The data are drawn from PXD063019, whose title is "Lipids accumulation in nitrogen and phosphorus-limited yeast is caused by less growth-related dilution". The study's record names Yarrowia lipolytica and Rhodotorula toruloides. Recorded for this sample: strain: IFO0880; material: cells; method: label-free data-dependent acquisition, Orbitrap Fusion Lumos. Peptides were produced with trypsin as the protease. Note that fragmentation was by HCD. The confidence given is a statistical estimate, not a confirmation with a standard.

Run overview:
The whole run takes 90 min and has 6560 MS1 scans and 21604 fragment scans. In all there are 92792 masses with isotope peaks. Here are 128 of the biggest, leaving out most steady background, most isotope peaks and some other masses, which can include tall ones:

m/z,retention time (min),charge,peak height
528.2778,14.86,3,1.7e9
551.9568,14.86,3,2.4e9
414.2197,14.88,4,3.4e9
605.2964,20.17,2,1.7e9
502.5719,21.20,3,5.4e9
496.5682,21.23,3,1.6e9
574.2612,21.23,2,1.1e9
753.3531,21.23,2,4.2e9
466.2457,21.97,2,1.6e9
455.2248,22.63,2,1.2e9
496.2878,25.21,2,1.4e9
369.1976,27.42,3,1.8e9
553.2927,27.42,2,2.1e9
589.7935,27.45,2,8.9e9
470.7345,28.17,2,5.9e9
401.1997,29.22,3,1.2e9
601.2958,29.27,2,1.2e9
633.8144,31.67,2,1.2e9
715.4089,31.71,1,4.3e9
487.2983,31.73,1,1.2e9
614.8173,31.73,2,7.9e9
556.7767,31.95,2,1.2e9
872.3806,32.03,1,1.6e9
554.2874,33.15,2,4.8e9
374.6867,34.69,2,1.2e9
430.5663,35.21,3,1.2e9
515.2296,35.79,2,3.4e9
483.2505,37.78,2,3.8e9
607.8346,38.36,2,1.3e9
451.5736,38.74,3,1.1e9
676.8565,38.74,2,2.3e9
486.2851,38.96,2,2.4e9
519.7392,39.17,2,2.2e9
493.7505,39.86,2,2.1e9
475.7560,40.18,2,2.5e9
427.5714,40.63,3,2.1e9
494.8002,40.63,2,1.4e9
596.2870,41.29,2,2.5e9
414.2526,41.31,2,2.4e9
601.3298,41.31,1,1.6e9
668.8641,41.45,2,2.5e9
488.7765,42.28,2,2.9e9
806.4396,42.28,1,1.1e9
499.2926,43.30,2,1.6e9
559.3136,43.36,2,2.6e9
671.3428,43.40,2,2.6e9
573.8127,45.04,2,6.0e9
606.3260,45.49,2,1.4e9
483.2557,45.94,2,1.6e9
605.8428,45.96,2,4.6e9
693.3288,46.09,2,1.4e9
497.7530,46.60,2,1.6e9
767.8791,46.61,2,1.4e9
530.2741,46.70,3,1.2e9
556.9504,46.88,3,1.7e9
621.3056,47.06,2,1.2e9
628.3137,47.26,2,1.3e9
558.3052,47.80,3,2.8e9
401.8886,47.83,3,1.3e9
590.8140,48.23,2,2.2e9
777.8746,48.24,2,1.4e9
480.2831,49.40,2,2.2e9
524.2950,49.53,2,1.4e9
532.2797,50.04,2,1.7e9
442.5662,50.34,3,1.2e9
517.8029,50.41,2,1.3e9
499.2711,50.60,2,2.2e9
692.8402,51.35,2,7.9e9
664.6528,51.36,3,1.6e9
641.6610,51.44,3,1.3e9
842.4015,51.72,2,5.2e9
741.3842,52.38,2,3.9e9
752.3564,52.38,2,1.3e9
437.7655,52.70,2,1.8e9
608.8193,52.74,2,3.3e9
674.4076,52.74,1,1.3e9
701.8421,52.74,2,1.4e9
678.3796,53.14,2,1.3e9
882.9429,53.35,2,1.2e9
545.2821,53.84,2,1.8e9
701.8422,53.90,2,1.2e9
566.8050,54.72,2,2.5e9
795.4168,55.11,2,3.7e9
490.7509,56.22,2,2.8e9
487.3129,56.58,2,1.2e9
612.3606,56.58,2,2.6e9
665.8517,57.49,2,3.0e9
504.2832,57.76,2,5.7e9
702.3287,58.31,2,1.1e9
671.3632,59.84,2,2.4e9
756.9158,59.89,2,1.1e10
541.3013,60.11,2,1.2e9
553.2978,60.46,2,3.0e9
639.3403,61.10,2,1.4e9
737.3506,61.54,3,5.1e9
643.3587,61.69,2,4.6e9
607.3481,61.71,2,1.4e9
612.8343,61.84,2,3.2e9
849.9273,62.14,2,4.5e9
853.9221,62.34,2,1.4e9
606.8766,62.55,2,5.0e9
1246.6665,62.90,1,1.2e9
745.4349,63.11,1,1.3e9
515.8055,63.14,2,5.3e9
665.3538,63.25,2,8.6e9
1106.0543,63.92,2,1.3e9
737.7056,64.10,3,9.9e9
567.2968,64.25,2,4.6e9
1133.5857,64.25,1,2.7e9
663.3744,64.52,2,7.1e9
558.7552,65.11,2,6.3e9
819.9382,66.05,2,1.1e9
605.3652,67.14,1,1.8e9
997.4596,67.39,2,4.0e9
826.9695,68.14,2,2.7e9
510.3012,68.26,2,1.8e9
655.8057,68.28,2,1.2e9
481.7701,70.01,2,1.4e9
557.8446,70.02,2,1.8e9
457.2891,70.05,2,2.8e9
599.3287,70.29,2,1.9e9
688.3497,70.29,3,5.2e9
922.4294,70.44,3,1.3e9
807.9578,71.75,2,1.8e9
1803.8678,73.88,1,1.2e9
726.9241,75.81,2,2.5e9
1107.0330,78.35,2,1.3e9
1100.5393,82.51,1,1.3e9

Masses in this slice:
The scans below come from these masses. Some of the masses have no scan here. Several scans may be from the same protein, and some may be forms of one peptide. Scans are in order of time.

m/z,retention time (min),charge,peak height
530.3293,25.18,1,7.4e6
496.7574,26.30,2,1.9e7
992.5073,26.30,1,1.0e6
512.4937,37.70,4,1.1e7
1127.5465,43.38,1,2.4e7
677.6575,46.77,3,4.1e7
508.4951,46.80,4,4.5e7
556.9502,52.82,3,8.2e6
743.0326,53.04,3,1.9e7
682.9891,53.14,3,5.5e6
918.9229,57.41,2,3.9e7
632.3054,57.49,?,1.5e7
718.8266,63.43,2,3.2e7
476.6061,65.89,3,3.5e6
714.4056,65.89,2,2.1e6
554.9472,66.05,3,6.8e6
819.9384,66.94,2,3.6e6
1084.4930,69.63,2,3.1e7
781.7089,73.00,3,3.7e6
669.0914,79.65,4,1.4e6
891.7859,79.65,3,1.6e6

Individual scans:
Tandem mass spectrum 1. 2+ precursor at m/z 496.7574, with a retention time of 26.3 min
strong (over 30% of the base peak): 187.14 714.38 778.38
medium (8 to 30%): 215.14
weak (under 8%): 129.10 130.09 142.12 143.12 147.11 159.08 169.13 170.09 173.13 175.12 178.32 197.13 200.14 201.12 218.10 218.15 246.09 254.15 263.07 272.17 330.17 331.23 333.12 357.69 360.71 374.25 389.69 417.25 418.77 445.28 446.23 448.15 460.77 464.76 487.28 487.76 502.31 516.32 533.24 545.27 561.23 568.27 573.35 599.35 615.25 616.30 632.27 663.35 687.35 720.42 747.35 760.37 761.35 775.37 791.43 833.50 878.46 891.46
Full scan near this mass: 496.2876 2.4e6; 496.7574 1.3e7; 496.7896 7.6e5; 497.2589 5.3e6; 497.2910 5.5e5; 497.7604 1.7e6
Ions assigned:
- 147.11: y1
- 218.15: y2
- 331.23: y3
- 445.28: y4
- 516.32: y5
- 663.35: y6
- 778.38: y7
- 389.69: y7++
- 891.46: y8
- 446.23: y8++
- 215.14: b2
- 330.17: b3
- 775.37: b7
- 129.10: y1-H2O
- 130.09: y1-NH3
- 200.14: y2-H2O
- 201.12: y2-NH3
- 599.35: y6-CH4SO
- 714.38: y7-CH4SO
- 760.37: y7-H2O
- 761.35: y7-NH3
- 357.69: y7-CH4SO++
- 197.13: b2-H2O
- 187.14: a2
- 464.76: p-CH4SO++
- 263.07: internal-DM[+15.9949]
- 333.12: internal-M[+15.9949]AN
- 448.15: internal-DM[+15.9949]AN
Ranked matches: {"TIDM[+15.9949]ANIAK": "secure, 99%"}
Protein: Pyruvate carboxylase (FGENESH: predicted gene_9.320, A0A0K3CJJ9)

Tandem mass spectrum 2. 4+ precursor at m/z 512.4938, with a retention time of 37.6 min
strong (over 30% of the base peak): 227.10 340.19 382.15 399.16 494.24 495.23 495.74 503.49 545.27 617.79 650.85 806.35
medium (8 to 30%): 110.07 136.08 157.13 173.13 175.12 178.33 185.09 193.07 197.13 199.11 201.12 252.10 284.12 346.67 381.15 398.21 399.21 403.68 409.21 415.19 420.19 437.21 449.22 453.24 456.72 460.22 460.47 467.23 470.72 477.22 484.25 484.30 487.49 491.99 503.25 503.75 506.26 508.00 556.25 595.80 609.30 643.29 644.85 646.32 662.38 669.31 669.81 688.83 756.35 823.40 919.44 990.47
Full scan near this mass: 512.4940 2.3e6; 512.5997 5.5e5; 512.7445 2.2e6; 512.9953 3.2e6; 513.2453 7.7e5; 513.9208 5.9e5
Ions assigned:
- 175.12: y1
- 556.25: y4
- 643.29: y5
- 806.35: y6
- 403.68: y6++
- 919.44: y7
- 460.22: y7++
- 990.47: y8
- 495.74: y8++
- 545.27: y9++
- 595.80: y10++
- 646.32: y11++
- 609.30: b6
- 756.35: b7
- 420.19: b8-H2O++
- 470.72: b9-H2O++
- 508.00: p-H2O++++
- 110.07: imm. H
- 136.08: imm. Y
Ranked matches: {"TAHELGM[+15.9949]TTVAIYSHEDR": "secure, 99%"}
Protein: Pyruvate carboxylase (FGENESH: predicted gene_9.320, A0A0K3CJJ9)

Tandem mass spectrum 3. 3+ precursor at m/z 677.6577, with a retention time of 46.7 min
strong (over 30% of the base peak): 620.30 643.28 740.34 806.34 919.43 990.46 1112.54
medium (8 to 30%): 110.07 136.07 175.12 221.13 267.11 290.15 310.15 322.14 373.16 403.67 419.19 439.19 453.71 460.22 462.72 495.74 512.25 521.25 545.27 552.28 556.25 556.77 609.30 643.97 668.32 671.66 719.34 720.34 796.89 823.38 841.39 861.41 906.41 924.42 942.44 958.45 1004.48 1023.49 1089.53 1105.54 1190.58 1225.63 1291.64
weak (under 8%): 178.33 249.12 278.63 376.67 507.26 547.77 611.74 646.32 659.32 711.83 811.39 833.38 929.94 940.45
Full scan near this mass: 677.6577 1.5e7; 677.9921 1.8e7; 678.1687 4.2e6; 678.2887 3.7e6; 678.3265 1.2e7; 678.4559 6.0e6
Against scan 2, this peptide measures about 15.99 Da lighter. Recurring here: scan 2's y6, y6++, y7, y7++, y8, y8++, y9++ and y11++. Moved by the same mass: that scan's b7 to 740.34.
Ions assigned:
- 175.12: y1
- 290.15: y2
- 419.19: y3
- 556.25: y4
- 278.63: y4++
- 643.28: y5
- 322.14: y5++
- 806.34: y6
- 403.67: y6++
- 919.43: y7
- 460.22: y7++
- 990.46: y8
- 495.74: y8++
- 1089.53: y9
- 545.27: y9++
- 1190.58: y10
- 646.32: y11++
- 711.83: y12++
- 796.89: y14++
- 861.41: y15++
- 929.94: y16++
- 620.30: y16+++
- 643.97: y17+++
- 310.15: b3
- 439.19: b4
- 552.28: b5
- 609.30: b6
- 740.34: b7
- 841.39: b8
- 942.44: b9
- 521.25: b10++
- 1112.54: b11
- 556.77: b11++
- 1225.63: b12
- 823.38: b8-H2O
- 924.42: b9-H2O
- 462.72: b9-H2O++
- 1023.49: b10-H2O
- 512.25: b10-H2O++
- 547.77: b11-H2O++
- 671.66: p-H2O+++
- 267.11: internal-HE
- 110.07: imm. H
- 136.07: imm. Y
Ranked matches: {"TAHELGMTTVAIYSHEDR": "secure, 99%"}
Protein: Pyruvate carboxylase (FGENESH: predicted gene_9.320, A0A0K3CJJ9)

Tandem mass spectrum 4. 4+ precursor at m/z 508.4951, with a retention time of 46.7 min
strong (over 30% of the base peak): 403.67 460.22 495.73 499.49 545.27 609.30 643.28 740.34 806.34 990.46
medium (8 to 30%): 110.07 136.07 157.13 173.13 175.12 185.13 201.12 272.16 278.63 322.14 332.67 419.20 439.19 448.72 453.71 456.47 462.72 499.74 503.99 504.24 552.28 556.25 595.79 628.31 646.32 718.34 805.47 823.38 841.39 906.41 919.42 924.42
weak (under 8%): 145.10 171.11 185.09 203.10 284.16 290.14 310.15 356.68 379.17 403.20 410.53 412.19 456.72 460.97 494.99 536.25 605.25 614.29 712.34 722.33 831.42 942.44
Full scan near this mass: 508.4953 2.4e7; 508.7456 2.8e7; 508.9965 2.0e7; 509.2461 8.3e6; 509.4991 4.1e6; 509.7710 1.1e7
The same neutral mass as scan 3, in a different charge state and at about the same time. Recurring here: scan 3's y6, y6++, y7, y7++, y8, y8++, y9++ and y11++.
Ions assigned:
- 175.12: y1
- 290.14: y2
- 556.25: y4
- 278.63: y4++
- 643.28: y5
- 322.14: y5++
- 806.34: y6
- 403.67: y6++
- 919.42: y7
- 460.22: y7++
- 990.46: y8
- 495.73: y8++
- 545.27: y9++
- 595.79: y10++
- 646.32: y11++
- 310.15: b3
- 439.19: b4
- 552.28: b5
- 609.30: b6
- 740.34: b7
- 841.39: b8
- 942.44: b9
- 722.33: b7-H2O
- 823.38: b8-H2O
- 412.19: b8-H2O++
- 924.42: b9-H2O
- 462.72: b9-H2O++
- 145.10: a2
- 712.34: a7
- 503.99: p-H2O++++
- 504.24: p-NH3++++
- 157.13: internal-AI-CO
- 171.11: internal-LG
- 173.13: internal-TV-CO
- 185.09: internal-TT-H2O
- 185.13: internal-AI
- 201.12: internal-TV
- 203.10: internal-TT
- 272.16: internal-TVA
- 110.07: imm. H
- 136.07: imm. Y
Ranked matches: {"TAHELGMTTVAIYSHEDR": "secure, 99%"}
Protein: Pyruvate carboxylase (FGENESH: predicted gene_9.320, A0A0K3CJJ9)

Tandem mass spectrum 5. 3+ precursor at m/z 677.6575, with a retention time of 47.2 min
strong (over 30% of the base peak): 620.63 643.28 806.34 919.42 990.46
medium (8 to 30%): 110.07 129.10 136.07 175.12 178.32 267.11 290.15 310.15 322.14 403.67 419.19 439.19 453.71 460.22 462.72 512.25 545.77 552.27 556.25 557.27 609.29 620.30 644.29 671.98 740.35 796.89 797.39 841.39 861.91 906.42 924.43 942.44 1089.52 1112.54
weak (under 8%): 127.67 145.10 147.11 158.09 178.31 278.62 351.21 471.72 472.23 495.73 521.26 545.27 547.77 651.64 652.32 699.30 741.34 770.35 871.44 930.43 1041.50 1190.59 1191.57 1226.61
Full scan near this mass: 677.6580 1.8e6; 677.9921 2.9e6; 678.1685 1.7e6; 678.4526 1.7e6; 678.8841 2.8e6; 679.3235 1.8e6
The same precursor as scan 3. Recurring here: scan 3's y7++, y8, y8++, y9, y9++, y10, y14++ and y16+++.
Ions assigned:
- 175.12: y1
- 290.15: y2
- 419.19: y3
- 556.25: y4
- 278.62: y4++
- 643.28: y5
- 322.14: y5++
- 806.34: y6
- 403.67: y6++
- 919.42: y7
- 460.22: y7++
- 990.46: y8
- 495.73: y8++
- 1089.52: y9
- 545.27: y9++
- 1190.59: y10
- 796.89: y14++
- 620.30: y16+++
- 310.15: b3
- 439.19: b4
- 552.27: b5
- 609.29: b6
- 740.35: b7
- 841.39: b8
- 942.44: b9
- 471.72: b9++
- 1041.50: b10
- 521.26: b10++
- 1112.54: b11
- 158.09: y1-NH3
- 924.43: b9-H2O
- 462.72: b9-H2O++
- 512.25: b10-H2O++
- 547.77: b11-H2O++
- 145.10: a2
- 671.98: p-NH3+++
- 267.11: internal-HE
- 110.07: imm. H
- 136.07: imm. Y
Ranked matches: {"TAHELGMTTVAIYSHEDR": "secure, 99%"}
Protein: Pyruvate carboxylase (FGENESH: predicted gene_9.320, A0A0K3CJJ9)

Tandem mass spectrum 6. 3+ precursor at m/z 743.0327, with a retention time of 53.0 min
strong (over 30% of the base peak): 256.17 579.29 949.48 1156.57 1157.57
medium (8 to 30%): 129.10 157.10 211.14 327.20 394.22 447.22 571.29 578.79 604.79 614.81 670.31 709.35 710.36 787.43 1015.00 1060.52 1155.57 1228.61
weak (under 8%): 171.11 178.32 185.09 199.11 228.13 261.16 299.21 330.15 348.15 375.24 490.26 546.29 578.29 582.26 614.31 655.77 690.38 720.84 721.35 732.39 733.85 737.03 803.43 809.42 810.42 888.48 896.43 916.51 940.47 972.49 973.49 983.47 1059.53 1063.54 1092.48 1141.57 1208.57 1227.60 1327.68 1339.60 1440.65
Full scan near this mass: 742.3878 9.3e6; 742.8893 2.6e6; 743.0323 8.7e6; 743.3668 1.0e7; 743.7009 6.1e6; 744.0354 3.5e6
Ions assigned:
- 375.24: y3
- 490.26: y4
- 690.38: y6
- 787.43: y7
- 394.22: y7++
- 888.48: y8
- 949.48: y18++
- 1015.00: y19++
- 1063.54: y20++
- 709.35: y20+++
- 199.11: b2
- 330.15: b3
- 896.43: b8
- 983.47: b9
- 1208.57: b12
- 604.79: b12++
- 1339.60: b13
- 670.31: b13++
- 1440.65: b14
- 720.84: b14++
- 1227.60: y12-NH3
- 614.31: y12-NH3++
- 940.47: y18-H2O++
- 171.11: a2
- 737.03: p-H2O+++
Ranked matches: {"TPMPSRPESPGAMTPSIN[+0.9840]SLR": "secure, 98%"}
Protein: Pyruvate carboxylase (FGENESH: predicted gene_9.320, A0A0K3CJJ9)

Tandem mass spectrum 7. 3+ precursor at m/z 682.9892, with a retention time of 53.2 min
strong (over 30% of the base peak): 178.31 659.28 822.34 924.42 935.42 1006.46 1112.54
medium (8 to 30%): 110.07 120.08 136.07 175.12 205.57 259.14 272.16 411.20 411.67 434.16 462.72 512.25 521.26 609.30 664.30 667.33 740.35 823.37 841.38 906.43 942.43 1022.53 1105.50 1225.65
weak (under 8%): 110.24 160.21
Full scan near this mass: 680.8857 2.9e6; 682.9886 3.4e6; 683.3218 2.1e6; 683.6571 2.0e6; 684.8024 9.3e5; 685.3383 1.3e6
Relative to scan 4, the neutral mass is about 15.99 Da heavier. Recurring here: scan 4's b6, b8, b9 and y1. Moved by the same mass, divided by the ion's charge: scan 4's y5 to 659.28, y6 to 822.34, y6++ to 411.67, y7 to 935.42, y8 to 1006.46.
Ions assigned:
- 175.12: y1
- 659.28: y5
- 822.34: y6
- 411.67: y6++
- 935.42: y7
- 1006.46: y8
- 609.30: b6
- 841.38: b8
- 942.43: b9
- 521.26: b10++
- 1112.54: b11
- 823.37: b8-H2O
- 924.42: b9-H2O
- 462.72: b9-H2O++
- 512.25: b10-H2O++
- 272.16: internal-TVA
- 110.07: imm. H
- 136.07: imm. Y
Ranked matches: {"TAHELGMTTVAIYSH[+15.9949]EDR": "favoured, 70%", "none of these": "outside chance, 30%"}
Protein: Pyruvate carboxylase (FGENESH: predicted gene_9.320, A0A0K3CJJ9), if the peptide is right

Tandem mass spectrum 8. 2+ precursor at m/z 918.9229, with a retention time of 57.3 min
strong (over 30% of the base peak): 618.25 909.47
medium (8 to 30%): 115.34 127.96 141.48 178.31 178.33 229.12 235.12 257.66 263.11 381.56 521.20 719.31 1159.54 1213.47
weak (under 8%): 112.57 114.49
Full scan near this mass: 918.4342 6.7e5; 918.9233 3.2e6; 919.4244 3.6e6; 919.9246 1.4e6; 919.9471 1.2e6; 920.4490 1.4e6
Ions assigned:
- 521.20: y4
- 618.25: y5
- 719.31: y6
- 1159.54: y11
- 229.12: b2
Ranked matches: {"LDASSGFAGAQITPHYDS": "probable, 90%"}
Protein: Pyruvate carboxylase (FGENESH: predicted gene_9.320, A0A0K3CJJ9)

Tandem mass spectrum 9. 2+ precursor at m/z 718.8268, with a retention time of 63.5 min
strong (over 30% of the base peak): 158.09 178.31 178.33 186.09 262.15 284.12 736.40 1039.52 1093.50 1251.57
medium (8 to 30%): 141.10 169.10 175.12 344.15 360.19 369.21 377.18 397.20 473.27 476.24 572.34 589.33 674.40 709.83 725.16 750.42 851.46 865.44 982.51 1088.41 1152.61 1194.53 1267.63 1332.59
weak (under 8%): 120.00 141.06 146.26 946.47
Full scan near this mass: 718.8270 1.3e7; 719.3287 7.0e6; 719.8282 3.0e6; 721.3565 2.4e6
Ions assigned:
- 175.12: y1
- 262.15: y2
- 377.18: y3
- 476.24: y4
- 589.33: y5
- 736.40: y6
- 865.44: y7
- 1093.50: y8
- 1194.53: y9
- 1251.57: y10
- 186.09: b2
- 344.15: b4
- 360.19: y6-NH3++
- 158.09: a2
- 709.83: p-H2O++
Ranked matches: {"NAGTC[+125.0477]EFLVDSR": "secure, 99%"}
Protein: Pyruvate carboxylase (FGENESH: predicted gene_9.320, A0A0K3CJJ9)

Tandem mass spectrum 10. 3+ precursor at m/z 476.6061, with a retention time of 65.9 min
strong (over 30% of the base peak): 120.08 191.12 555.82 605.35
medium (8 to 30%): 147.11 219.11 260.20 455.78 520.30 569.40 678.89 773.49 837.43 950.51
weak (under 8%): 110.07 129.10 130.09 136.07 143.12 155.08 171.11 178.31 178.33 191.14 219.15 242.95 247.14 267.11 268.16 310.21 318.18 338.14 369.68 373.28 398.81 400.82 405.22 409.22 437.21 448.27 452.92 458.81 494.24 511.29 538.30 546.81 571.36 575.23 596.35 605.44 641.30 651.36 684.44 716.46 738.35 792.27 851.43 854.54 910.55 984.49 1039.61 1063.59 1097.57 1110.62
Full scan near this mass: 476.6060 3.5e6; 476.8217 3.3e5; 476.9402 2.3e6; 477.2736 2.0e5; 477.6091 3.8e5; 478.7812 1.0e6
Ions assigned:
- 147.11: y1
- 260.20: y2
- 373.28: y3
- 569.40: y5
- 716.46: y6
- 773.49: y7
- 910.55: y8
- 455.78: y8++
- 520.30: y9++
- 1110.62: y10
- 555.82: y10++
- 605.35: y11++
- 678.89: y12++
- 452.92: y12+++
- 219.11: b2
- 318.18: b3
- 129.10: y1-H2O
- 130.09: y1-NH3
- 511.29: y9-H2O++
- 546.81: y10-H2O++
- 596.35: y11-H2O++
- 191.12: a2
- 143.12: internal-VA-CO
- 171.11: internal-VA
- 219.15: internal-FV-CO
- 247.14: internal-FV
- 267.11: internal-EH
- 310.21: internal-PVI
- 338.14: internal-AEH
- 437.21: internal-VAEH
- 110.07: imm. H
- 120.08: imm. F
Ranked matches: {"AFVAEHGFPVIIK": "secure, 99%"}
Protein: Pyruvate carboxylase (FGENESH: predicted gene_9.320, A0A0K3CJJ9)

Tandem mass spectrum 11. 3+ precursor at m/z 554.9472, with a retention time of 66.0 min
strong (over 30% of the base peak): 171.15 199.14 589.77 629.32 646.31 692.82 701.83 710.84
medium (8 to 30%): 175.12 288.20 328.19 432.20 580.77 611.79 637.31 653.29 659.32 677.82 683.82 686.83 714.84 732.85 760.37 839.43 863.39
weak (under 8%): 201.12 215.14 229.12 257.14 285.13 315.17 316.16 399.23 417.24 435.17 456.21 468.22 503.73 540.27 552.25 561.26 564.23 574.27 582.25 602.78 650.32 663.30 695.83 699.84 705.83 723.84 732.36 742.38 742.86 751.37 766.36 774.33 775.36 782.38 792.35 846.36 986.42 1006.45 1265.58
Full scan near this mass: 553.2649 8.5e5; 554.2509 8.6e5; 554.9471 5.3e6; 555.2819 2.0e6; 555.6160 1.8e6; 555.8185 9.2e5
Ions assigned:
- 175.12: y1
- 288.20: y2
- 417.24: y3
- 653.29: y5
- 766.36: y6
- 611.79: y11++
- 732.85: y13++
- 782.38: y14++
- 199.14: b2
- 328.19: b3
- 399.23: y3-H2O
- 863.39: y7-NH3
- 432.20: y7-NH3++
- 574.27: y10-H2O++
- 602.78: y11-H2O++
- 659.32: y12-H2O++
- 723.84: y13-H2O++
- 171.15: a2
Ranked matches: {"VVELGPSTNLPDELR + an aluminium ion in place of three protons (+23.958 Da) (site open)": "probable, 90%"}
Protein: Pyruvate carboxylase (FGENESH: predicted gene_9.320, A0A0K3CJJ9)

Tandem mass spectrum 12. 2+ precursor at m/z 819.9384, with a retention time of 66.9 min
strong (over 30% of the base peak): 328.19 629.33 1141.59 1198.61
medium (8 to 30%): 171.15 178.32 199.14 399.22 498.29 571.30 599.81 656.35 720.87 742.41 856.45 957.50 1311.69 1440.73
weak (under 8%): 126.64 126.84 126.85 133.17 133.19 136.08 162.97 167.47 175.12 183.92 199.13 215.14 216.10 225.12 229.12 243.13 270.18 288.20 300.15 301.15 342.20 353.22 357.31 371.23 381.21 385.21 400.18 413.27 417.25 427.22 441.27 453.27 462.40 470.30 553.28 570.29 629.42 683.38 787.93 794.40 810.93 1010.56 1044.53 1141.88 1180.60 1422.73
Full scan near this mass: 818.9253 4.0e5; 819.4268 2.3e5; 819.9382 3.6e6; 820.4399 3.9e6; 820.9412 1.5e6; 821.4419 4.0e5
Against scan 11, the neutral mass is about 23.96 Da lighter. Recurring here: that scan's b2, b3, y1, y2 and y3. Shifted by that mass, divided by the ion's charge: scan 11's y5 to 629.33, y6 to 742.41, y11++ to 599.81, y13++ to 720.87.
Ions assigned:
- 175.12: y1
- 288.20: y2
- 417.25: y3
- 629.33: y5
- 742.41: y6
- 856.45: y7
- 957.50: y8
- 1044.53: y9
- 1141.59: y10
- 571.30: y10++
- 1198.61: y11
- 599.81: y11++
- 1311.69: y12
- 656.35: y12++
- 1440.73: y13
- 720.87: y13++
- 199.14: b2
- 328.19: b3
- 441.27: b4
- 498.29: b5
- 1010.56: b10
- 1180.60: y11-H2O
- 1422.73: y13-H2O
- 171.15: a2
- 413.27: a4
- 470.30: a5
- 810.93: p-H2O++
- 215.14: internal-EL-CO
- 216.10: internal-TN
- 225.12: internal-EL-H2O
- 229.12: internal-VE
- 243.13: internal-EL
- 300.15: internal-ELG
- 342.20: internal-VEL
- 399.22: internal-VELG
Ranked matches: {"VVELGPSTNLPDELR": "secure, 99%"}
Protein: Pyruvate carboxylase (FGENESH: predicted gene_9.320, A0A0K3CJJ9)

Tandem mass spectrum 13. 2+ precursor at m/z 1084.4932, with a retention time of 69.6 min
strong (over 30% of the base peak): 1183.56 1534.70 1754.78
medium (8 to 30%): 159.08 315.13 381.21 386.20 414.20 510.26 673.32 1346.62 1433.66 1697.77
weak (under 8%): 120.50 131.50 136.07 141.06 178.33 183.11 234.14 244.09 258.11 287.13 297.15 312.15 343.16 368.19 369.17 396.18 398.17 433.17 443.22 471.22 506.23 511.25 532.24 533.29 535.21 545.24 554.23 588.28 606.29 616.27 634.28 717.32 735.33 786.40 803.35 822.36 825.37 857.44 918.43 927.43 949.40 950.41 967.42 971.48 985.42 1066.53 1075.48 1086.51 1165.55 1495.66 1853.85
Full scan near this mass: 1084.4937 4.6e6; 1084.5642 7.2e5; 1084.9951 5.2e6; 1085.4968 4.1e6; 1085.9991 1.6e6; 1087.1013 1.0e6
Ions assigned:
- 234.14: y2
- 381.21: y3
- 510.26: y4
- 673.32: y5
- 786.40: y6
- 857.44: y7
- 971.48: y8
- 1086.51: y9
- 1183.56: y10
- 1346.62: y11
- 1433.66: y12
- 1534.70: y13
- 1697.77: y14
- 1754.78: y15
- 1853.85: y16
- 927.43: y16++
- 244.09: b3
- 315.13: b4
- 414.20: b5
- 471.22: b6
- 634.28: b7
- 735.33: b8
- 822.36: b9
- 985.42: b10
- 1495.66: b15
- 1165.55: y10-H2O
- 918.43: y16-H2O++
- 396.18: b5-H2O
- 616.27: b7-H2O
- 717.32: b8-H2O
- 967.42: b10-H2O
- 287.13: a4
- 386.20: a5
- 443.22: a6
- 606.29: a7
- 1075.48: p-H2O++
- 258.11: internal-AN[+0.9840]A
- 343.16: internal-N[+0.9840]AVG
- 398.17: internal-PDNA
- 511.25: internal-PDNAI
- 136.07: imm. Y
Ranked matches: {"GAN[+0.9840]AVGYTSYPDNAIYEFSK": "probable, 95%"}
Protein: Pyruvate carboxylase (FGENESH: predicted gene_9.320, A0A0K3CJJ9)

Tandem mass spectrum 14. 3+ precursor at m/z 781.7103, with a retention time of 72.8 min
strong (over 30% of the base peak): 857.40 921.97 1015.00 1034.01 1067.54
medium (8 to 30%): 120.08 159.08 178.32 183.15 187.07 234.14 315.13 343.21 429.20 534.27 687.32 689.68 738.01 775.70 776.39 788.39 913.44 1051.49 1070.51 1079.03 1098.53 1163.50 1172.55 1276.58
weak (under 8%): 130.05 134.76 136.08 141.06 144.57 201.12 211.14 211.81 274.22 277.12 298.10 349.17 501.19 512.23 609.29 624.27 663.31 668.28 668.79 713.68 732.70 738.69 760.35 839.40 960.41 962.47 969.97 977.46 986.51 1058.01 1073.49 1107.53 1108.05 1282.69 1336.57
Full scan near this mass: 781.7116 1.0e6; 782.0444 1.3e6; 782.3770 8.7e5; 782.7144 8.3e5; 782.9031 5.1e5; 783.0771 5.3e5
Ions assigned:
- 234.14: y2
- 349.17: y3
- 512.23: y4
- 760.35: y6
- 857.40: y7
- 429.20: y7++
- 1067.54: y9
- 534.27: y9++
- 788.39: y13++
- 921.97: y16++
- 1015.00: y18++
- 1079.03: y19++
- 187.07: b2
- 315.13: b3
- 501.19: b5
- 1163.50: b11
- 1276.58: b12
- 687.32: b13++
- 839.40: y7-H2O
- 913.44: y16-NH3++
- 1070.51: y19-NH3++
- 298.10: b3-NH3
- 159.08: a2
- 775.70: p-H2O+++
- 183.15: internal-IP-CO
- 211.14: internal-IP
- 624.27: internal-PTFYD
- 663.31: internal-PGLHEE
- 120.08: imm. F
- 136.08: imm. Y
Ranked matches: {"GQ[+0.9840]QGEPGLHEEIPIPTFYDSK": "probable, 95%"}
Protein: Pyruvate carboxylase (FGENESH: predicted gene_9.320, A0A0K3CJJ9)

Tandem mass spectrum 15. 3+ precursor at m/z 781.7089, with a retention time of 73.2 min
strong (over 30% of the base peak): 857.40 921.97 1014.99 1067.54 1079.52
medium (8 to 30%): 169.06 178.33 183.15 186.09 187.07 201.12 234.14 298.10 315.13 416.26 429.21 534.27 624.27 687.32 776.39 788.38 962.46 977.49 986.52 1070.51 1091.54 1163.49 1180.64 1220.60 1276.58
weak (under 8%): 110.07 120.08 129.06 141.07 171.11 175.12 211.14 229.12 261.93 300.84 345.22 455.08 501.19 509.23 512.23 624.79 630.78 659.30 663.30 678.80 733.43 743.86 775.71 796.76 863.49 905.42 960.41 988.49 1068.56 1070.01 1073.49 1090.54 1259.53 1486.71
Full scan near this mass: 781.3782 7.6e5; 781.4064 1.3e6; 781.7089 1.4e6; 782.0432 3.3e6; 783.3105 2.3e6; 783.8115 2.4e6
Same precursor as scan 14 and at about the same time. A modification may sit on another residue here, which would move the fragments between the two sites. The peaks in common include scan 14's y4, y7, y7++, y9, y9++, y13++, y16++ and y18++.
Ions assigned:
- 234.14: y2
- 512.23: y4
- 659.30: y5
- 857.40: y7
- 429.21: y7++
- 1067.54: y9
- 534.27: y9++
- 1180.64: y10
- 788.38: y13++
- 921.97: y16++
- 1014.99: y18++
- 1079.52: y19++
- 186.09: b2
- 315.13: b3
- 501.19: b5
- 905.42: b9
- 1163.49: b11
- 1276.58: b12
- 687.32: b13++
- 1486.71: b14
- 743.86: b14++
- 1070.51: y19-H2O++
- 169.06: b2-NH3
- 298.10: b3-NH3
- 678.80: b13-NH3++
- 775.71: p-H2O+++
- 171.11: internal-GL
- 183.15: internal-IP-CO
- 187.07: internal-Q[+0.9840]G
- 211.14: internal-IP
- 624.27: internal-PTFYD
- 110.07: imm. H
- 120.08: imm. F
Ranked matches: {"GQQ[+0.9840]GEPGLHEEIPIPTFYDSK": "secure, 99%"}
Protein: Pyruvate carboxylase (FGENESH: predicted gene_9.320, A0A0K3CJJ9)

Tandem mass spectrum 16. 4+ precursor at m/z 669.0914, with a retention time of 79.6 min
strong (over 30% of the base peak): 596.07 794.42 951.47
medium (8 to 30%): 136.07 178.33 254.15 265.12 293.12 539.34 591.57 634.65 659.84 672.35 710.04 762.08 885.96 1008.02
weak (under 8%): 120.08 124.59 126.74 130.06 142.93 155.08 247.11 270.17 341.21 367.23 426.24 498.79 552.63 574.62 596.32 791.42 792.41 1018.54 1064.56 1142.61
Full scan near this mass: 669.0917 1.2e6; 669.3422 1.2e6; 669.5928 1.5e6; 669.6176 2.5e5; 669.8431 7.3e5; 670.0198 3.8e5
Ions assigned:
- 498.79: y9++
- 552.63: y14+++
- 885.96: y15++
- 951.47: y16++
- 634.65: y16+++
- 1008.02: y17++
- 672.35: y17+++
- 1064.56: y18++
- 710.04: y18+++
- 1142.61: y20++
- 762.08: y20+++
- 794.42: y21+++
- 596.07: y21++++
- 293.12: b2
- 265.12: a2
- 155.08: internal-PG
- 254.15: internal-PGV
- 367.23: internal-PGVL
- 136.07: imm. Y
- 596.32: y21++++ 13C
Ranked matches: {"EYPGVLIMDTTWRDAHQSLLATR": "probable, 90%"}
Protein: Pyruvate carboxylase (FGENESH: predicted gene_9.320, A0A0K3CJJ9)

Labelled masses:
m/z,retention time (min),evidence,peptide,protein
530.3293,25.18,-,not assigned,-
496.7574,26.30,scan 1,TIDM[+15.9949]ANIAK,Pyruvate carboxylase (A0A0K3CJJ9)
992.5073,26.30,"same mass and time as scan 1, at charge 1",TIDM[+15.9949]ANIAK,Pyruvate carboxylase (A0A0K3CJJ9)
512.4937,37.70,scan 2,TAHELGM[+15.9949]TTVAIYSHEDR,Pyruvate carboxylase (A0A0K3CJJ9)
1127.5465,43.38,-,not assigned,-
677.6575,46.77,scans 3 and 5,TAHELGMTTVAIYSHEDR,Pyruvate carboxylase (A0A0K3CJJ9)
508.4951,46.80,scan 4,TAHELGMTTVAIYSHEDR,Pyruvate carboxylase (A0A0K3CJJ9)
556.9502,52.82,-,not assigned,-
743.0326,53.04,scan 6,TPMPSRPESPGAMTPSIN[+0.9840]SLR,Pyruvate carboxylase (A0A0K3CJJ9)
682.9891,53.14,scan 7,TAHELGMTTVAIYSH[+15.9949]EDR (uncertain),"Pyruvate carboxylase (A0A0K3CJJ9), if the peptide is right"
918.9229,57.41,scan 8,LDASSGFAGAQITPHYDS,Pyruvate carboxylase (A0A0K3CJJ9)
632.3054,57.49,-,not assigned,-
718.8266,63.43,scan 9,NAGTC[+125.0477]EFLVDSR,Pyruvate carboxylase (A0A0K3CJJ9)
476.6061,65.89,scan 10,AFVAEHGFPVIIK,Pyruvate carboxylase (A0A0K3CJJ9)
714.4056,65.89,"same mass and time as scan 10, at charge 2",AFVAEHGFPVIIK,Pyruvate carboxylase (A0A0K3CJJ9)
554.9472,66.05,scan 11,VVELGPSTNLPDELR with an aluminium ion in place of three protons (+23.958 Da) (unlocalised),Pyruvate carboxylase (A0A0K3CJJ9)
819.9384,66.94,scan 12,VVELGPSTNLPDELR,Pyruvate carboxylase (A0A0K3CJJ9)
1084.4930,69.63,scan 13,GAN[+0.9840]AVGYTSYPDNAIYEFSK,Pyruvate carboxylase (A0A0K3CJJ9)
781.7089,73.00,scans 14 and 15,GQQ[+0.9840]GEPGLHEEIPIPTFYDSK,Pyruvate carboxylase (A0A0K3CJJ9)
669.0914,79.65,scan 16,EYPGVLIMDTTWRDAHQSLLATR,Pyruvate carboxylase (A0A0K3CJJ9)
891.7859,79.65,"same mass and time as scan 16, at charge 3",EYPGVLIMDTTWRDAHQSLLATR,Pyruvate carboxylase (A0A0K3CJJ9)

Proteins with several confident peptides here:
- Scans 1, 2, 3, 4, 5, 6, 8, 9, 10, 11, 12, 13, 14, 15 and 16: 10 peptides of Pyruvate carboxylase (FGENESH: predicted gene_9.320, A0A0K3CJJ9). These scans cover residues 10-30, 56-73, 183-195, 275-289, 307-318, 407-424, 516-536, 570-592, 595-603 and 656-675 of its 1190 residues. Scan 7 may belong here too.